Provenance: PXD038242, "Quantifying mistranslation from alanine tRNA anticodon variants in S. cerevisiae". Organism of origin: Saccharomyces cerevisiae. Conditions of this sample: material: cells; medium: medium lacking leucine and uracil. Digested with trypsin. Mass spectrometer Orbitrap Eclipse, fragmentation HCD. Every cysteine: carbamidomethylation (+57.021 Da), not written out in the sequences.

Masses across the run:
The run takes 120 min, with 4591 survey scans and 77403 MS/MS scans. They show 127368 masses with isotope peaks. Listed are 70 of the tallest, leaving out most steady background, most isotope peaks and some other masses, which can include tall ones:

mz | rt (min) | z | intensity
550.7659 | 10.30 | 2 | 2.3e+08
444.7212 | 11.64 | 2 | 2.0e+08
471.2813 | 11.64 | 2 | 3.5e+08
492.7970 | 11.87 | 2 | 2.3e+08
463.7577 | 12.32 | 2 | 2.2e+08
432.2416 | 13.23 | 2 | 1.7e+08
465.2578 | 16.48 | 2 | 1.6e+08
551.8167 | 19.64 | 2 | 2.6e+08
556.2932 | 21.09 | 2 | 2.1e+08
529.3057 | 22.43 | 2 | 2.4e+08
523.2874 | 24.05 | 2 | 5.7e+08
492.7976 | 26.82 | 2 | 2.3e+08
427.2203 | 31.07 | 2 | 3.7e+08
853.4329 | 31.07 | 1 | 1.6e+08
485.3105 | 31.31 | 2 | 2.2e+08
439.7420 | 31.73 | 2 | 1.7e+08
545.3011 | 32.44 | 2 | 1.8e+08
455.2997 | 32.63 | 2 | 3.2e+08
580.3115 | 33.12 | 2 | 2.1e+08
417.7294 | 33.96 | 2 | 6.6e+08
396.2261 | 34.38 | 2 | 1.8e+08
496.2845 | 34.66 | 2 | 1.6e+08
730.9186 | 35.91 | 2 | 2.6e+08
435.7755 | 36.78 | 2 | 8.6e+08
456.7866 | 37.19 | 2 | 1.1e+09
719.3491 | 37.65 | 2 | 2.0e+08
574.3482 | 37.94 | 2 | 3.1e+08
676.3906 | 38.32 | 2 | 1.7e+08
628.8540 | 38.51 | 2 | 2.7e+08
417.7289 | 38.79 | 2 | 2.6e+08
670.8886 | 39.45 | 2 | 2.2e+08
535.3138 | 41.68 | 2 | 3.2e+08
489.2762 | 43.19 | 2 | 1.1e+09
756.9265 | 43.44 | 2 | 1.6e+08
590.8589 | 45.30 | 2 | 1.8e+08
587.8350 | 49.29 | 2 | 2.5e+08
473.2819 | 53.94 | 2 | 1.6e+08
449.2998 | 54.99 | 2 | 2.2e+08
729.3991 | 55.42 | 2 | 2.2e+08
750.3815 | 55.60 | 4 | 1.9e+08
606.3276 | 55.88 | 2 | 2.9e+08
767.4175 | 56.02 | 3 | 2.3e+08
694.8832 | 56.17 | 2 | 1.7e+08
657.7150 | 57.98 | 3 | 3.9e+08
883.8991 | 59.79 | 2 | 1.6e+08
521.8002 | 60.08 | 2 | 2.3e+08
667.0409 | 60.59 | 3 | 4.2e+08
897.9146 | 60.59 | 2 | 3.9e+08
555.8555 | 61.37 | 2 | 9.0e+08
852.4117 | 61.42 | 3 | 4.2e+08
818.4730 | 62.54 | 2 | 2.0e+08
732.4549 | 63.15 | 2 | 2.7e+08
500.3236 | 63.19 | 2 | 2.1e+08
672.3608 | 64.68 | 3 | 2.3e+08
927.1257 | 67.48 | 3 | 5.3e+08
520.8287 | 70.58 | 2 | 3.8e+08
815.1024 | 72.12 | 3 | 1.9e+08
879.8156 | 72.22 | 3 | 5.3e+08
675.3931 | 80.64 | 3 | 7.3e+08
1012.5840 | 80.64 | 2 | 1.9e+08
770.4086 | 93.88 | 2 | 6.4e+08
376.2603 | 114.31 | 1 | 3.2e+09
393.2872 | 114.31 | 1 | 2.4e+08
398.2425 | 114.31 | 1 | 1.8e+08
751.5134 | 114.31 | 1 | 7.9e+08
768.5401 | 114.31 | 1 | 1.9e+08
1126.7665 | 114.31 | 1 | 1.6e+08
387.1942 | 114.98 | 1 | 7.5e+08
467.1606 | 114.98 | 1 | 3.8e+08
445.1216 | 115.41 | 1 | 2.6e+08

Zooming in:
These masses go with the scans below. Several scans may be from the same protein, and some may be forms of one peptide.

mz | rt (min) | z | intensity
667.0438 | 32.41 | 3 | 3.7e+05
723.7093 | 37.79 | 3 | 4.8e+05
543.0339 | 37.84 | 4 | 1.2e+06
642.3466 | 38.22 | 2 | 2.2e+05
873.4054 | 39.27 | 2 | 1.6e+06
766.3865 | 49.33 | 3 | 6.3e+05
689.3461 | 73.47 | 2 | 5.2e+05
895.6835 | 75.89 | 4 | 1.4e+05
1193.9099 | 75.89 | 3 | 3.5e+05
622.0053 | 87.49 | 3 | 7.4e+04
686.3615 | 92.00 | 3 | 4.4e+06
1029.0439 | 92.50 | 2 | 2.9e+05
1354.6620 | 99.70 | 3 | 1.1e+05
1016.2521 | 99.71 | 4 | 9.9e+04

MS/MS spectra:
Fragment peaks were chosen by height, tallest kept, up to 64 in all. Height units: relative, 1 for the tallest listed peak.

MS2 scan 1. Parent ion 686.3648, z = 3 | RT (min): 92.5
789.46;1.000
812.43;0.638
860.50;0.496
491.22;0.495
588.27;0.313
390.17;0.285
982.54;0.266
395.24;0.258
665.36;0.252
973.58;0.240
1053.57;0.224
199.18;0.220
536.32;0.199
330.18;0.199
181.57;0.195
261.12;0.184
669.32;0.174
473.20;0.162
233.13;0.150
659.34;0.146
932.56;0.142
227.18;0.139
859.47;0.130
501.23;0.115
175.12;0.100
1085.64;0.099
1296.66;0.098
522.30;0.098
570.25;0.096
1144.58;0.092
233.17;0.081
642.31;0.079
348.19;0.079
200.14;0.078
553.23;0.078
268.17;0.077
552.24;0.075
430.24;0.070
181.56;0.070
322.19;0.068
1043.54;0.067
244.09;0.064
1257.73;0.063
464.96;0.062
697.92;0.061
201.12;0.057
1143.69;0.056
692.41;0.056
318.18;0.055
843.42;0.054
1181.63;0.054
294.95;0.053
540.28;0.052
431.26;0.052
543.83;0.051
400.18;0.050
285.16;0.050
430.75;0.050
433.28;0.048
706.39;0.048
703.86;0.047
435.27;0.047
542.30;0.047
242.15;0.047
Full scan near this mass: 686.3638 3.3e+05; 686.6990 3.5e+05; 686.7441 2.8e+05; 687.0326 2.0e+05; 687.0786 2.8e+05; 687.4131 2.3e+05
Top candidate: LSFITAQDQAK[+42.0106]FETLFR
Certainty: 0.99
Competing matches: none
Fragment annotation: 175.12 (y1); 201.12 (b2); 322.19 (y2); 330.18 (b3-18); 348.19 (b3); 435.27 (y3); 536.32 (y4); 665.36 (y5); 703.86 (y11-18^2); 812.43 (y6); 982.54 (y7); 1053.57 (y8); 1181.63 (y9); 1296.66 (y10)

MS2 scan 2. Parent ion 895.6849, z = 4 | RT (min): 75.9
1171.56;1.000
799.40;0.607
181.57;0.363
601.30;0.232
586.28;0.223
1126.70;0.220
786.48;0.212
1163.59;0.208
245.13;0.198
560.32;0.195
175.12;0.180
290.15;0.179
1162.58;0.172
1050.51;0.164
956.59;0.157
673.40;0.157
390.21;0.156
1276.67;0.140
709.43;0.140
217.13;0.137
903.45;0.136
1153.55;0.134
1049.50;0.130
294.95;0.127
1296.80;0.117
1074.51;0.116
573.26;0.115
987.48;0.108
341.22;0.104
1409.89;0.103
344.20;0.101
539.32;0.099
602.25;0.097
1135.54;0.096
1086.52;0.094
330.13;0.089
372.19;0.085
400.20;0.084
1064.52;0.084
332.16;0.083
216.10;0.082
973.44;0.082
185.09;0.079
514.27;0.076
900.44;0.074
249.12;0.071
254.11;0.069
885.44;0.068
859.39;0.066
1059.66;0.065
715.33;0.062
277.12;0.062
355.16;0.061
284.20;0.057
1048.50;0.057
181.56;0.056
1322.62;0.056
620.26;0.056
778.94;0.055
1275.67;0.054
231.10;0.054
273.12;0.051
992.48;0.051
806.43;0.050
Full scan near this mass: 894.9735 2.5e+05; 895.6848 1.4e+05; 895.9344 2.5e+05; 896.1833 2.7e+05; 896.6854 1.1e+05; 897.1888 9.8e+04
Top candidate: EFLDDLK[+42.0106]SNSNK[+42.0106]SVTESSPFVPSSTPTPVDDR
Certainty: 0.40
Competing matches: none
Fragment annotation: 175.12 (y1); 185.09 (internal SP); 217.13 (internal PF-28); 231.10 (internal TE); 245.13 (internal PF); 249.12 (a2); 273.12 (y2-17); 277.12 (b2); 284.20 (internal LK[+42.0106]); 290.15 (y2); 330.13 (internal VDD); 332.16 (internal SPF); 344.20 (internal PFV); 372.19 (b3-18); 400.20 (y7^2); 586.28 (y11^2); 601.30 (y5); 602.25 (b5-18); 620.26 (b5); 715.33 (b6-18); 799.40 (y7); 885.44 (b7-18); 900.44 (y8); 903.45 (b7); 987.48 (y9); 1074.51 (y10); 1086.52 (b9-18); 1153.55 (y11-18); 1171.56 (y11)

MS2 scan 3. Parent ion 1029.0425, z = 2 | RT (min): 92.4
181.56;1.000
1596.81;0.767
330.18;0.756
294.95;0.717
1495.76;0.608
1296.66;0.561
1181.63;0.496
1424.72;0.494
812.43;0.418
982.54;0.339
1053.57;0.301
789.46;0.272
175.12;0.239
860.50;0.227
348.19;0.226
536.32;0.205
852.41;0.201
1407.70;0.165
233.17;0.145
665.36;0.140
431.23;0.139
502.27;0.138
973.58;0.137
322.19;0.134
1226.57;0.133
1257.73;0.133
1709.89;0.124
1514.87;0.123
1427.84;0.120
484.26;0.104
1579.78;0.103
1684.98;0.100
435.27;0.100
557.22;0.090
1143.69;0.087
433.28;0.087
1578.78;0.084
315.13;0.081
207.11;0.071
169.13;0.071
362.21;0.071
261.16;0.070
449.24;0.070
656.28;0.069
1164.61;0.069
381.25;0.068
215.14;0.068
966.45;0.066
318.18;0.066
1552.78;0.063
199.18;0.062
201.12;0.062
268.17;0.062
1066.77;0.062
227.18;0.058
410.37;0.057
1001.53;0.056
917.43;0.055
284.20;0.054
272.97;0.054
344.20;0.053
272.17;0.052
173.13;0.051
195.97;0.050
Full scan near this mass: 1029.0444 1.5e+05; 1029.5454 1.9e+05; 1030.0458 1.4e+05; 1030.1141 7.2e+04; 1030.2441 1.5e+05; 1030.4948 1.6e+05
The same neutral mass as scan 1, in a different charge state and at about the same time. Recurring here: that scan's y3, y4, y5, y6, y7, y8, y9 and y10.
Top candidate: LSFITAQDQAK[+42.0106]FETLFR
Certainty: 0.99
Competing matches: none
Fragment annotation: 173.13 (a2); 175.12 (y1); 201.12 (b2); 215.14 (internal IT); 233.17 (internal FI-28); 261.16 (internal FI); 315.13 (internal AQD); 318.18 (internal K[+42.0106]F); 322.19 (y2); 330.18 (b3-18); 344.20 (internal FIT-18); 348.19 (b3); 362.21 (internal FIT); 435.27 (y3); 449.24 (internal SFIT); 536.32 (y4); 665.36 (y5); 812.43 (y6); 982.54 (y7); 1053.57 (y8); 1164.61 (y9-17); 1181.63 (y9); 1296.66 (y10); 1407.70 (y11-17); 1424.72 (y11); 1495.76 (y12); 1578.78 (y13-18); 1579.78 (y13-17); 1596.81 (y13); 1709.89 (y14)

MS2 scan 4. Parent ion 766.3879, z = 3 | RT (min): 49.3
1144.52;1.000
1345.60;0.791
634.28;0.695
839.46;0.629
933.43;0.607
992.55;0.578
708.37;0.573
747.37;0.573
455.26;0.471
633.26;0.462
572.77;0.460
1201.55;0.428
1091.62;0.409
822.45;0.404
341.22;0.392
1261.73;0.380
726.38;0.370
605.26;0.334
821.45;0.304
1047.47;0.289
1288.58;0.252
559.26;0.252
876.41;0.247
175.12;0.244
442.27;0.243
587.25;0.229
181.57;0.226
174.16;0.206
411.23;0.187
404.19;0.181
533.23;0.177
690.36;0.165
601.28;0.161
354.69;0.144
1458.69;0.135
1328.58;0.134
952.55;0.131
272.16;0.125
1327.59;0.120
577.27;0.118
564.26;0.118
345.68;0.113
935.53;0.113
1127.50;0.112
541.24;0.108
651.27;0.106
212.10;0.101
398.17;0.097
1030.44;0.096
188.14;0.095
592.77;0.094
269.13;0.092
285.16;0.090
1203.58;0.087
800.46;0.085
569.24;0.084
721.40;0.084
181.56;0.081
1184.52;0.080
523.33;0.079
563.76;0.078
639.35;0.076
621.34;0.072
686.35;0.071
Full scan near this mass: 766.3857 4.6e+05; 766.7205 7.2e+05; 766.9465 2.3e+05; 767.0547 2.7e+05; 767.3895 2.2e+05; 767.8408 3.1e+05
Top candidate: K[+42.0106]K[+42.0106]NPSSIIGSGPNGEITENDR
Certainty: 0.55
Competing matches: [+42.0106]-KK[+42.0106]NPSSIIGSGPNGEITENDR (prob. 0.35)
Fragment annotation (top candidate): 175.12 (y1); 212.10 (internal NP); 269.13 (internal GPN); 285.16 (internal K[+42.0106]N); 341.22 (b2); 354.69 (b6-18^2); 398.17 (internal PNGE); 404.19 (y3); 411.23 (b7-18^2); 455.26 (b3); 533.23 (y4); 563.76 (y10-18^2); 564.26 (y10-17^2); 572.77 (y10^2); 592.77 (y11-17^2); 601.28 (y11^2); 621.34 (b5-18); 634.28 (y5); 639.35 (b5); 708.37 (b6-18); 726.38 (b6); 747.37 (y6); 821.45 (b7-18); 839.46 (b7); 876.41 (y7); 933.43 (y8); 952.55 (b8); 1030.44 (y9-17); 1047.47 (y9); 1127.50 (y10-17); 1144.52 (y10); 1184.52 (y11-17); 1201.55 (y11); 1288.58 (y12); 1327.59 (y13-18); 1328.58 (y13-17); 1345.60 (y13); 1458.69 (y14)

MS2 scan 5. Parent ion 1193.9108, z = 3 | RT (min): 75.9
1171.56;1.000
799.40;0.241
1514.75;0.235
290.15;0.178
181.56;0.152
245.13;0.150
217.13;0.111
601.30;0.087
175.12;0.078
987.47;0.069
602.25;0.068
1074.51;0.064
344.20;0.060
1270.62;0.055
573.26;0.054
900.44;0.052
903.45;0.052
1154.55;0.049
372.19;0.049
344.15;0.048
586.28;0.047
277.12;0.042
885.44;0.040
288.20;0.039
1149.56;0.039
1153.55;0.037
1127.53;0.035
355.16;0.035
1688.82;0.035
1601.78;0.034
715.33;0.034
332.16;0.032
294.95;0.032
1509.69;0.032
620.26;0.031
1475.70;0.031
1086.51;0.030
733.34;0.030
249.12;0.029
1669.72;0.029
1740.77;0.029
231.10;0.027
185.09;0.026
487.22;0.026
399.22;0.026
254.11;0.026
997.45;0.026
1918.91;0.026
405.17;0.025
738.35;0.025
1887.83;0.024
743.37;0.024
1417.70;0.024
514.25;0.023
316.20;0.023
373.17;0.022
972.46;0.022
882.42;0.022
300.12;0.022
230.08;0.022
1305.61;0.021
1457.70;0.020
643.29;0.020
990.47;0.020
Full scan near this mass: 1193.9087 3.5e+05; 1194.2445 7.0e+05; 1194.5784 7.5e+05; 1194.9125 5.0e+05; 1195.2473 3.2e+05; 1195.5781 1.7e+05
Top candidate: EFLDDLK[+42.0106]SNSNK[+42.0106]SVTESSPFVPSSTPTPVDDR
Certainty: 0.90
Competing matches: none
Fragment annotation: 175.12 (y1); 185.09 (internal SP); 217.13 (internal PF-28); 231.10 (internal TE); 245.13 (internal PF); 249.12 (a2); 277.12 (b2); 290.15 (y2); 332.16 (internal SPF); 344.15 (internal LDD); 344.20 (internal PFV); 372.19 (b3-18); 373.17 (internal PSST); 399.22 (internal DLK[+42.0106]); 405.17 (y3); 487.22 (b4-18); 514.25 (internal DDLK[+42.0106]); 586.28 (y11^2); 601.30 (y5); 602.25 (b5-18); 620.26 (b5); 715.33 (b6-18); 733.34 (b6); 738.35 (b12^2); 799.40 (y7); 885.44 (b7-18); 900.44 (y8); 903.45 (b7); 987.47 (y9); 990.47 (b8); 1074.51 (y10); 1086.51 (b9-18); 1153.55 (y11-18); 1154.55 (y11-18 M+1); 1171.56 (y11); 1270.62 (y12); 1305.61 (b11); 1417.70 (y13); 1457.70 (b12-18); 1475.70 (b12); 1514.75 (y14); 1601.78 (y15); 1688.82 (y16); 1918.91 (y18)

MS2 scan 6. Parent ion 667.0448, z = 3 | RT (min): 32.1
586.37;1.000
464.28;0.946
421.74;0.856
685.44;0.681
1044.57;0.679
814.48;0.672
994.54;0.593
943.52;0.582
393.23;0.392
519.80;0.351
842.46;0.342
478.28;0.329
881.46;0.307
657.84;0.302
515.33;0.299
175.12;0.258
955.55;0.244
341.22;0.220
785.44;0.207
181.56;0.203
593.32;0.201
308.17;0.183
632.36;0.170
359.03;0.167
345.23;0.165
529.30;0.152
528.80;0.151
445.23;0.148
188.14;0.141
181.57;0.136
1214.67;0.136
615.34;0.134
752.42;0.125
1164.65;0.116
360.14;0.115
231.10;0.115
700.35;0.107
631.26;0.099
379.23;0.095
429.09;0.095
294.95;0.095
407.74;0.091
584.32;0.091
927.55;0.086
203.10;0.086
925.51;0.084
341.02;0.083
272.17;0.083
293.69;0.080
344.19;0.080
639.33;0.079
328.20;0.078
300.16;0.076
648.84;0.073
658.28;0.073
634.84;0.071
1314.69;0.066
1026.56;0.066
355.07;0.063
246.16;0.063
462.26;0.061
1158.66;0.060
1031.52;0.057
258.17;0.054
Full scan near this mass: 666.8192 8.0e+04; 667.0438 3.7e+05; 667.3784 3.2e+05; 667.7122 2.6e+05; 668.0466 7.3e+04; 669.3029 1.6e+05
Top candidate: unknown

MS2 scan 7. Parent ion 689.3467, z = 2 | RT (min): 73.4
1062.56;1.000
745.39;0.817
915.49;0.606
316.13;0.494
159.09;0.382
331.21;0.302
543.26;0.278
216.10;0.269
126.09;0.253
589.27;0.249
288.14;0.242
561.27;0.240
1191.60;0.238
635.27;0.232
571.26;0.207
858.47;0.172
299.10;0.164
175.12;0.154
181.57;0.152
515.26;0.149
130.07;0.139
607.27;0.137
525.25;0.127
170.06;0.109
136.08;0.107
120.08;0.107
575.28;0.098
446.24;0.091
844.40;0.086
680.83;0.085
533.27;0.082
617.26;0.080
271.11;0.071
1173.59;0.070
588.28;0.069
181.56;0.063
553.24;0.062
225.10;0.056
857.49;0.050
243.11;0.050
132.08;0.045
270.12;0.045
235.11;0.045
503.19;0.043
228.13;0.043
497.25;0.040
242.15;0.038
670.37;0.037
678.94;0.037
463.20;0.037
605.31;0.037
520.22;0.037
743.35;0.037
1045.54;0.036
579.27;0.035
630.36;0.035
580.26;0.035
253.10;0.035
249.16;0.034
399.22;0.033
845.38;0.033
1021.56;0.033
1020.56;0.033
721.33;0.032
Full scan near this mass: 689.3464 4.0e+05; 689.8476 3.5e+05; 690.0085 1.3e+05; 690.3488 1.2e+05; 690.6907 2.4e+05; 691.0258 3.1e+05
Top candidate: WEFGIGLEDGVR
Certainty: 0.99
Competing matches: none
Fragment annotation: 120.08 (Imm-F); 159.09 (Imm-W); 175.12 (y1); 228.13 (internal GIG); 288.14 (a2); 316.13 (b2); 331.21 (y3); 446.24 (y4); 463.20 (b3); 520.22 (b4); 575.28 (y5); 680.83 (precursor-17^2); 745.39 (y7); 858.47 (y8); 915.49 (y9); 1045.54 (y10-17); 1062.56 (y10); 1173.59 (y11-18); 1191.60 (y11)

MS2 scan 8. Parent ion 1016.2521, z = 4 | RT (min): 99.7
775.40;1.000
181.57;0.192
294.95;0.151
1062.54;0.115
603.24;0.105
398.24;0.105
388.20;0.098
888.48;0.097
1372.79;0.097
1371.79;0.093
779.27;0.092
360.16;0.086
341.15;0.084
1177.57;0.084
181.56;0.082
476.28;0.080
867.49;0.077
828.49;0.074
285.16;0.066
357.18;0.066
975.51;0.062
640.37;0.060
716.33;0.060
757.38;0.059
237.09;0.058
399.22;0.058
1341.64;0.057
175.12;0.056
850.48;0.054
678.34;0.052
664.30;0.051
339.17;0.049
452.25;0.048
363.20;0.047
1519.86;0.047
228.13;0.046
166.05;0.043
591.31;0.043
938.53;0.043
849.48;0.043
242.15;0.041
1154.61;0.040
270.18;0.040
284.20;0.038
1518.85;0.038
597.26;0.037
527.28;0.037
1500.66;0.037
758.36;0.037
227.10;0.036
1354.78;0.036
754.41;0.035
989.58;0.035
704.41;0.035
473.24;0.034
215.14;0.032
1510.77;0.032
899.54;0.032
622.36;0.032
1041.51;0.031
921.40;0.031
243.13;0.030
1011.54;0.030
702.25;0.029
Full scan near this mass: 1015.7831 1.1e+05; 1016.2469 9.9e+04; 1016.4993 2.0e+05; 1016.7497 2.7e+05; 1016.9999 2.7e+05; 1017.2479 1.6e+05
Top candidate: EINLK[+42.0106]NIASLENEIK[+42.0106]NISNPENCYDSSIPSDLTSR
Certainty: 0.90
Competing matches: none
Fragment annotation: 175.12 (y1); 215.14 (a2); 227.10 (internal PE); 228.13 (internal IN); 243.13 (b2); 284.20 (internal LK[+42.0106]); 285.16 (internal K[+42.0106]N); 339.17 (b3-18); 341.15 (internal NPE); 357.18 (b3); 363.20 (y3); 388.20 (y7^2); 398.24 (internal NLK[+42.0106]); 452.25 (b4-18); 476.28 (y4); 527.28 (internal NEIK[+42.0106]); 591.31 (y5); 622.36 (b5-18); 640.37 (b5); 678.34 (y6); 754.41 (b6); 757.38 (y7-18); 758.36 (y7-17); 775.40 (y7); 779.27 (internal PENCYD); 849.48 (b7-18); 867.49 (b7); 888.48 (y8); 938.53 (b8); 975.51 (y9); 1062.54 (y10); 1177.57 (y11); 1500.66 (y13); 1510.77 (b13)

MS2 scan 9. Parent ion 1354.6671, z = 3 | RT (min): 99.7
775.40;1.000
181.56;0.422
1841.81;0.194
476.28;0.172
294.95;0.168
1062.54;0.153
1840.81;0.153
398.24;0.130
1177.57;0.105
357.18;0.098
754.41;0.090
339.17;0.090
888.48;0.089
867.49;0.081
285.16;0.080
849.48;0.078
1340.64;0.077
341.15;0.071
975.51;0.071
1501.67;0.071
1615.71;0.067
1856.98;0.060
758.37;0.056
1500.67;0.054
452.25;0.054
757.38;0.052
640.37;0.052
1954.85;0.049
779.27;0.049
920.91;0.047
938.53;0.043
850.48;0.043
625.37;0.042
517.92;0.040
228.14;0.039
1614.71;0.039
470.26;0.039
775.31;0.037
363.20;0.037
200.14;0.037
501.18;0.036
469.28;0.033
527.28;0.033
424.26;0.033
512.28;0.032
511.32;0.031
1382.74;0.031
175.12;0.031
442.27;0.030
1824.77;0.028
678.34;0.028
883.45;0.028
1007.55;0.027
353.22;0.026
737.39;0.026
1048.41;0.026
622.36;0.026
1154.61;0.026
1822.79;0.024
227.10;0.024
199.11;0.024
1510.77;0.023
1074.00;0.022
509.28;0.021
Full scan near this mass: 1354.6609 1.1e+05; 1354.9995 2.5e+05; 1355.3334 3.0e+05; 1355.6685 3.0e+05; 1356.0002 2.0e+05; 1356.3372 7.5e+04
Same neutral mass as scan 8, at another charge and at about the same time. Shared peaks include that scan's y4, y6, y7, y8, y9, y10, y11 and y13.
Top candidate: EINLK[+42.0106]NIASLENEIK[+42.0106]NISNPENCYDSSIPSDLTSR
Certainty: 0.90
Competing matches: none
Fragment annotation: 175.12 (y1); 199.11 (internal PE-28); 200.14 (internal IN-28); 227.10 (internal PE); 228.14 (internal IN); 285.16 (internal K[+42.0106]N); 339.17 (b3-18); 341.15 (internal NPE); 357.18 (b3); 363.20 (y3); 398.24 (internal NLK[+42.0106]); 442.27 (a4); 452.25 (b4-18); 469.28 (internal K[+42.0106]NIA); 470.26 (b4); 476.28 (y4); 501.18 (internal PENC); 511.32 (internal INLK[+42.0106]); 512.28 (internal NLK[+42.0106]N); 527.28 (internal NEIK[+42.0106]); 622.36 (b5-18); 640.37 (b5); 678.34 (y6); 737.39 (b6-17); 754.41 (b6); 757.38 (y7-18); 758.37 (y7-17); 775.40 (y7); 779.27 (internal PENCYD); 849.48 (b7-18); 850.48 (b7-17); 867.49 (b7); 888.48 (y8); 920.91 (y16^2); 938.53 (b8); 975.51 (y9); 1007.55 (b9-18); 1062.54 (y10); 1177.57 (y11); 1340.64 (y12); 1500.67 (y13); 1501.67 (y13 M+1); 1510.77 (b13); 1614.71 (y14); 1615.71 (y14 M+1); 1822.79 (y16-18); 1840.81 (y16); 1841.81 (y16 M+1); 1954.85 (y17)

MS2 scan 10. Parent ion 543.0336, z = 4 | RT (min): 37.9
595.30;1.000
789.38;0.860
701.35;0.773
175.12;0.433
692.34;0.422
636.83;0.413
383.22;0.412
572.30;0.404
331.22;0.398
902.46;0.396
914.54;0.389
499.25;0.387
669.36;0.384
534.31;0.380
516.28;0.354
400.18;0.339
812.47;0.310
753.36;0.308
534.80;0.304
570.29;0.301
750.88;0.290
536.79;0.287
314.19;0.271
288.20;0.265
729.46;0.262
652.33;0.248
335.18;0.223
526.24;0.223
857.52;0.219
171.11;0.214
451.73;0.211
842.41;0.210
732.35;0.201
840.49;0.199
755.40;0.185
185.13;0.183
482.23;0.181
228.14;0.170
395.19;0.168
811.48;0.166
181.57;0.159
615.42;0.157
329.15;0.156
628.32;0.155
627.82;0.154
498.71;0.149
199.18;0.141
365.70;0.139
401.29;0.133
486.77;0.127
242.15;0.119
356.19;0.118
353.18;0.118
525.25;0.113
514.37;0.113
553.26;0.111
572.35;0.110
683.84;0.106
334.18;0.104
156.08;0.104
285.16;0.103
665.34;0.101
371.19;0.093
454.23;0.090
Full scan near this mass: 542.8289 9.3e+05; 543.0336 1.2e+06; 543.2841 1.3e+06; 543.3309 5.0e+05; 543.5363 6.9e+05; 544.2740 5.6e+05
Top candidate: VAVDNK[+42.0106]VEEAK[+42.0106]IGHPDHAR
Certainty: 0.90
Competing matches: none
Fragment annotation: 171.11 (b2); 175.12 (y1); 242.15 (internal AK[+42.0106]); 285.16 (internal NK[+42.0106]); 329.15 (internal VDN); 335.18 (b6^2); 353.18 (internal EAK[+42.0106]-18); 371.19 (internal EAK[+42.0106]); 383.22 (y3); 395.19 (y7^2); 400.18 (internal DNK[+42.0106]); 451.73 (y8^2); 482.23 (b5-17); 499.25 (b5); 536.79 (y9^2); 572.30 (y10^2); 595.30 (y5); 627.82 (y11-18^2); 628.32 (y11-18^2 M+1); 636.83 (y11^2); 652.33 (b6-17); 669.36 (b6); 692.34 (y12-18^2); 701.35 (y12^2); 732.35 (y6); 750.88 (y13^2); 789.38 (y7); 902.46 (y8)

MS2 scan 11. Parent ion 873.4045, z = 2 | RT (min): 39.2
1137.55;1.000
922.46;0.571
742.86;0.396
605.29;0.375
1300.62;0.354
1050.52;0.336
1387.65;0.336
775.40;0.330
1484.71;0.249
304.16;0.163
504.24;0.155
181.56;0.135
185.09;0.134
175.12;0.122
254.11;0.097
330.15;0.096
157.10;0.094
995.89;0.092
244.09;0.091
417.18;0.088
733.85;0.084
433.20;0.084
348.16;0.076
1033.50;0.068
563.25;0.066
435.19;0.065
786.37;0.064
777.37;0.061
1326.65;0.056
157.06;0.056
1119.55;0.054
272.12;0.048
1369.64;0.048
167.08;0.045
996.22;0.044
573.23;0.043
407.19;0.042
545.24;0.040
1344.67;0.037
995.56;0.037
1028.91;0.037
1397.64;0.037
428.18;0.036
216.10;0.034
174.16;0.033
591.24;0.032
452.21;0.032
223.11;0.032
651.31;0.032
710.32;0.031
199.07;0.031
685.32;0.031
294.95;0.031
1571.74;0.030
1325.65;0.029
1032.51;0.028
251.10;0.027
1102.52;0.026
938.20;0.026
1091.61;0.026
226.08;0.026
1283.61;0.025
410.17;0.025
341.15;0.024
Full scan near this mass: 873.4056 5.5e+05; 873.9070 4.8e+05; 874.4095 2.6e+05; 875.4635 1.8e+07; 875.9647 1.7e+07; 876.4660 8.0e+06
Top candidate: SSSPSYSQFK[+42.0106]TAEER
Certainty: 0.99
Competing matches: none
Fragment annotation: 157.06 (b2-18); 157.10 (internal SP-28); 167.08 (internal SP-18); 175.12 (y1); 185.09 (internal SP); 216.10 (internal SQ); 223.11 (internal SY-28); 244.09 (b3-18); 251.10 (internal SY); 254.11 (internal SSP-18); 272.12 (internal SSP); 304.16 (y2); 330.15 (internal PSY-18); 341.15 (b4-18); 348.16 (internal PSY); 428.18 (b5-18); 433.20 (y3); 435.19 (internal SPSY); 504.24 (y4); 563.25 (internal PSYSQ); 591.24 (b6-18); 605.29 (y5); 685.32 (y11-18^2); 710.32 (internal PSYSQF); 733.85 (y12-18^2); 742.86 (y12^2); 775.40 (y6); 777.37 (y13-18^2); 786.37 (y13^2); 922.46 (y7); 1032.51 (y8-18); 1033.50 (y8-17); 1050.52 (y8); 1119.55 (y9-18); 1137.55 (y9); 1300.62 (y10); 1369.64 (y11-18); 1387.65 (y11); 1484.71 (y12); 1571.74 (y13)

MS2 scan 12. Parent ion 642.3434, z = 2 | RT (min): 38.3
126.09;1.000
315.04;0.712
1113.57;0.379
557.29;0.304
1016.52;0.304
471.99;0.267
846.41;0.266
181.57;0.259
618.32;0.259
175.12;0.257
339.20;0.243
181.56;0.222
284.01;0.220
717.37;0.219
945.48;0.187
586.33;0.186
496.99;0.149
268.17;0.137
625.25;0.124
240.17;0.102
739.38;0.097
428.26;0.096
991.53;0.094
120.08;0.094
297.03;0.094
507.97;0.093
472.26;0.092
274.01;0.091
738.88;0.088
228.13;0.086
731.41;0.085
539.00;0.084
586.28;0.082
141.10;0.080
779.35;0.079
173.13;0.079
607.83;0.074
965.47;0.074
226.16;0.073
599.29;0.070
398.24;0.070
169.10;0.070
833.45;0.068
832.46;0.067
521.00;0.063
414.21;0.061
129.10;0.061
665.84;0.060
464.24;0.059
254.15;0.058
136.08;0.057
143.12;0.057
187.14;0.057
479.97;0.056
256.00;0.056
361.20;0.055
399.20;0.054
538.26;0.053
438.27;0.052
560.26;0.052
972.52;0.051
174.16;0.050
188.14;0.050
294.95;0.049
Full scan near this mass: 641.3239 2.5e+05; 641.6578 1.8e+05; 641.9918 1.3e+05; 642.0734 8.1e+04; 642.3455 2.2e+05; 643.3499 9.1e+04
Top candidate: K[+42.0106]PAVEGK[+42.0106]EWR
Certainty: 0.90
Competing matches: none
Fragment annotation: 126.09 (Imm-K(ac)-17); 143.12 (a1); 175.12 (y1); 240.17 (a2); 268.17 (b2); 339.20 (b3); 361.20 (y2); 438.27 (b4); 464.24 (y7-18^2); 557.29 (y9^2); 717.37 (y5); 846.41 (y6); 945.48 (y7); 1016.52 (y8); 1113.57 (y9)

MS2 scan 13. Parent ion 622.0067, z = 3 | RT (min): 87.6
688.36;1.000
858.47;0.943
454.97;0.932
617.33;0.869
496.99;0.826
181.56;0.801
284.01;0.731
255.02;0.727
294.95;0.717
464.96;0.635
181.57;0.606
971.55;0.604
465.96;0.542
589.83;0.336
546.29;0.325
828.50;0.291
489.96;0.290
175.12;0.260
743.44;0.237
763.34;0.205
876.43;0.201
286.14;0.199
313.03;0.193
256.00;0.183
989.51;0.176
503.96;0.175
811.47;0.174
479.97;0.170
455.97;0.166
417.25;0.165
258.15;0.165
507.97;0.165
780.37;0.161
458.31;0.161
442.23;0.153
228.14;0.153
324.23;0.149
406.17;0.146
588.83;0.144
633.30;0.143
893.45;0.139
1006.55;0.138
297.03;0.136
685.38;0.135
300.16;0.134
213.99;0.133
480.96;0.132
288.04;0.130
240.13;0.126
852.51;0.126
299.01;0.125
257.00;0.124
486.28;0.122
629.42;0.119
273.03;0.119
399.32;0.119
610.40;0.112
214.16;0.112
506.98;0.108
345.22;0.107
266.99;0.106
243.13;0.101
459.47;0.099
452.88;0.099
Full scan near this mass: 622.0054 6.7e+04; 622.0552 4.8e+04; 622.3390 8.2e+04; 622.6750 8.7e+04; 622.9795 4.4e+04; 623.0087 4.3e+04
Top candidate: LNYQNFLLK[+42.0106]AAEIER
Certainty: 0.99
Competing matches: none
Fragment annotation: 175.12 (y1); 228.14 (b2); 406.17 (internal NYQ); 417.25 (y3); 442.23 (internal K[+42.0106]AAE); 486.28 (y8^2); 546.29 (y4); 588.83 (b9^2); 617.33 (y5); 633.30 (b5); 688.36 (y6); 763.34 (b6-17); 780.37 (b6); 858.47 (y7); 876.43 (b7-17); 893.45 (b7); 971.55 (y8); 989.51 (b8-17); 1006.55 (b8)

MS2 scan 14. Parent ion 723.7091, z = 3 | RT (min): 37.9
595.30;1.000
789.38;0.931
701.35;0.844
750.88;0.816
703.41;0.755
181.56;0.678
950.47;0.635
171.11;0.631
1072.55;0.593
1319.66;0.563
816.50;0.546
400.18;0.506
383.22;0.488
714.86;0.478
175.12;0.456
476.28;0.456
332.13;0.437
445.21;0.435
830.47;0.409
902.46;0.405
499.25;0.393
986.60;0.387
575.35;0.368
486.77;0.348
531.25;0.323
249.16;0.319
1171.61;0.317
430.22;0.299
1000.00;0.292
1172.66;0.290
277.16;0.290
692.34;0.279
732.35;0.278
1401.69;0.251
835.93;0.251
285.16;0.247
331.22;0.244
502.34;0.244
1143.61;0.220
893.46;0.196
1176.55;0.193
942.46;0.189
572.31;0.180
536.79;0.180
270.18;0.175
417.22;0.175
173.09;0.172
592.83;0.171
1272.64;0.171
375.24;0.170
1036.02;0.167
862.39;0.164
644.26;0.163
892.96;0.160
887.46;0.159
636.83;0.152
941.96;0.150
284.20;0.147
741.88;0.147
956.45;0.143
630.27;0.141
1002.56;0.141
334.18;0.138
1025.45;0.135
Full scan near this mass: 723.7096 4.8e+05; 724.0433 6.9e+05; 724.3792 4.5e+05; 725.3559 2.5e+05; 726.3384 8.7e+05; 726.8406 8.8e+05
Same neutral mass as scan 10, in a different charge state and at about the same time. Shared peaks include scan 10's y6, y7, y8, y9^2, y10^2, y11^2, y12^2 and y13^2.
Top candidate: VAVDNK[+42.0106]VEEAK[+42.0106]IGHPDHAR
Certainty: 0.90
Competing matches: none
Fragment annotation: 171.11 (b2); 175.12 (y1); 270.18 (b3); 284.20 (internal K[+42.0106]I); 285.16 (internal NK[+42.0106]); 383.22 (y3); 400.18 (internal DNK[+42.0106]); 499.25 (b5); 536.79 (y9^2); 572.31 (y10^2); 595.30 (y5); 636.83 (y11^2); 692.34 (y12-18^2); 701.35 (y12^2); 732.35 (y6); 741.88 (y13-18^2); 750.88 (y13^2); 789.38 (y7); 835.93 (y14^2); 892.96 (y15^2); 893.46 (y15^2 M+1); 902.46 (y8); 941.96 (y16-17^2); 942.46 (y16-17^2 M+1); 950.47 (y16^2); 1000.00 (y17^2); 1143.61 (y10); 1272.64 (y11); 1401.69 (y12)

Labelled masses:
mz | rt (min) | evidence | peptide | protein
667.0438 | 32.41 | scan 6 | unassigned | -
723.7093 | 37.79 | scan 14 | VAVDNK[+42.0106]VEEAK[+42.0106]IGHPDHAR | PAN1
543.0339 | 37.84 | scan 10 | VAVDNK[+42.0106]VEEAK[+42.0106]IGHPDHAR | PAN1
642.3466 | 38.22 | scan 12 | K[+42.0106]PAVEGK[+42.0106]EWR | MST28 (or a close relative)
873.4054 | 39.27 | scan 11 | SSSPSYSQFK[+42.0106]TAEER | PAN1
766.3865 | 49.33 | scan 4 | K[+42.0106]K[+42.0106]NPSSIIGSGPNGEITENDR (site uncertain) | PAN1
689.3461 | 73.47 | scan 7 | WEFGIGLEDGVR | PAN1
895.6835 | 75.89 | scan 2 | EFLDDLK[+42.0106]SNSNK[+42.0106]SVTESSPFVPSSTPTPVDDR (only a guess) | PAN1, if the peptide is right
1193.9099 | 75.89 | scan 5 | EFLDDLK[+42.0106]SNSNK[+42.0106]SVTESSPFVPSSTPTPVDDR | PAN1
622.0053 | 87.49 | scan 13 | LNYQNFLLK[+42.0106]AAEIER | MST28
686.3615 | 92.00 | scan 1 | LSFITAQDQAK[+42.0106]FETLFR | PAN1
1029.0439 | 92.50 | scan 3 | LSFITAQDQAK[+42.0106]FETLFR | PAN1
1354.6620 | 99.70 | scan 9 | EINLK[+42.0106]NIASLENEIK[+42.0106]NISNPENCYDSSIPSDLTSR | PAN1
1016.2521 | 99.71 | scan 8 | EINLK[+42.0106]NIASLENEIK[+42.0106]NISNPENCYDSSIPSDLTSR | PAN1

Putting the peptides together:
- Scans 1, 3, 4, 5, 7, 8, 9, 10, 11 and 14: 7 peptides of Actin cytoskeleton-regulatory complex protein PAN1 (PAN1, P32521). These scans cover residues 263-279, 787-821, 853-873, 957-1015 and 1290-1308 of its 1480 residues. Scan 2 may belong here too.
- Scans 12 and 13: 2 peptides of Multicopy suppressor of SEC21 protein 28 (MST28, P39552). These scans cover residues 118-127 and 198-212 of its 234 residues. 1 of the peptides could also come from a close relative.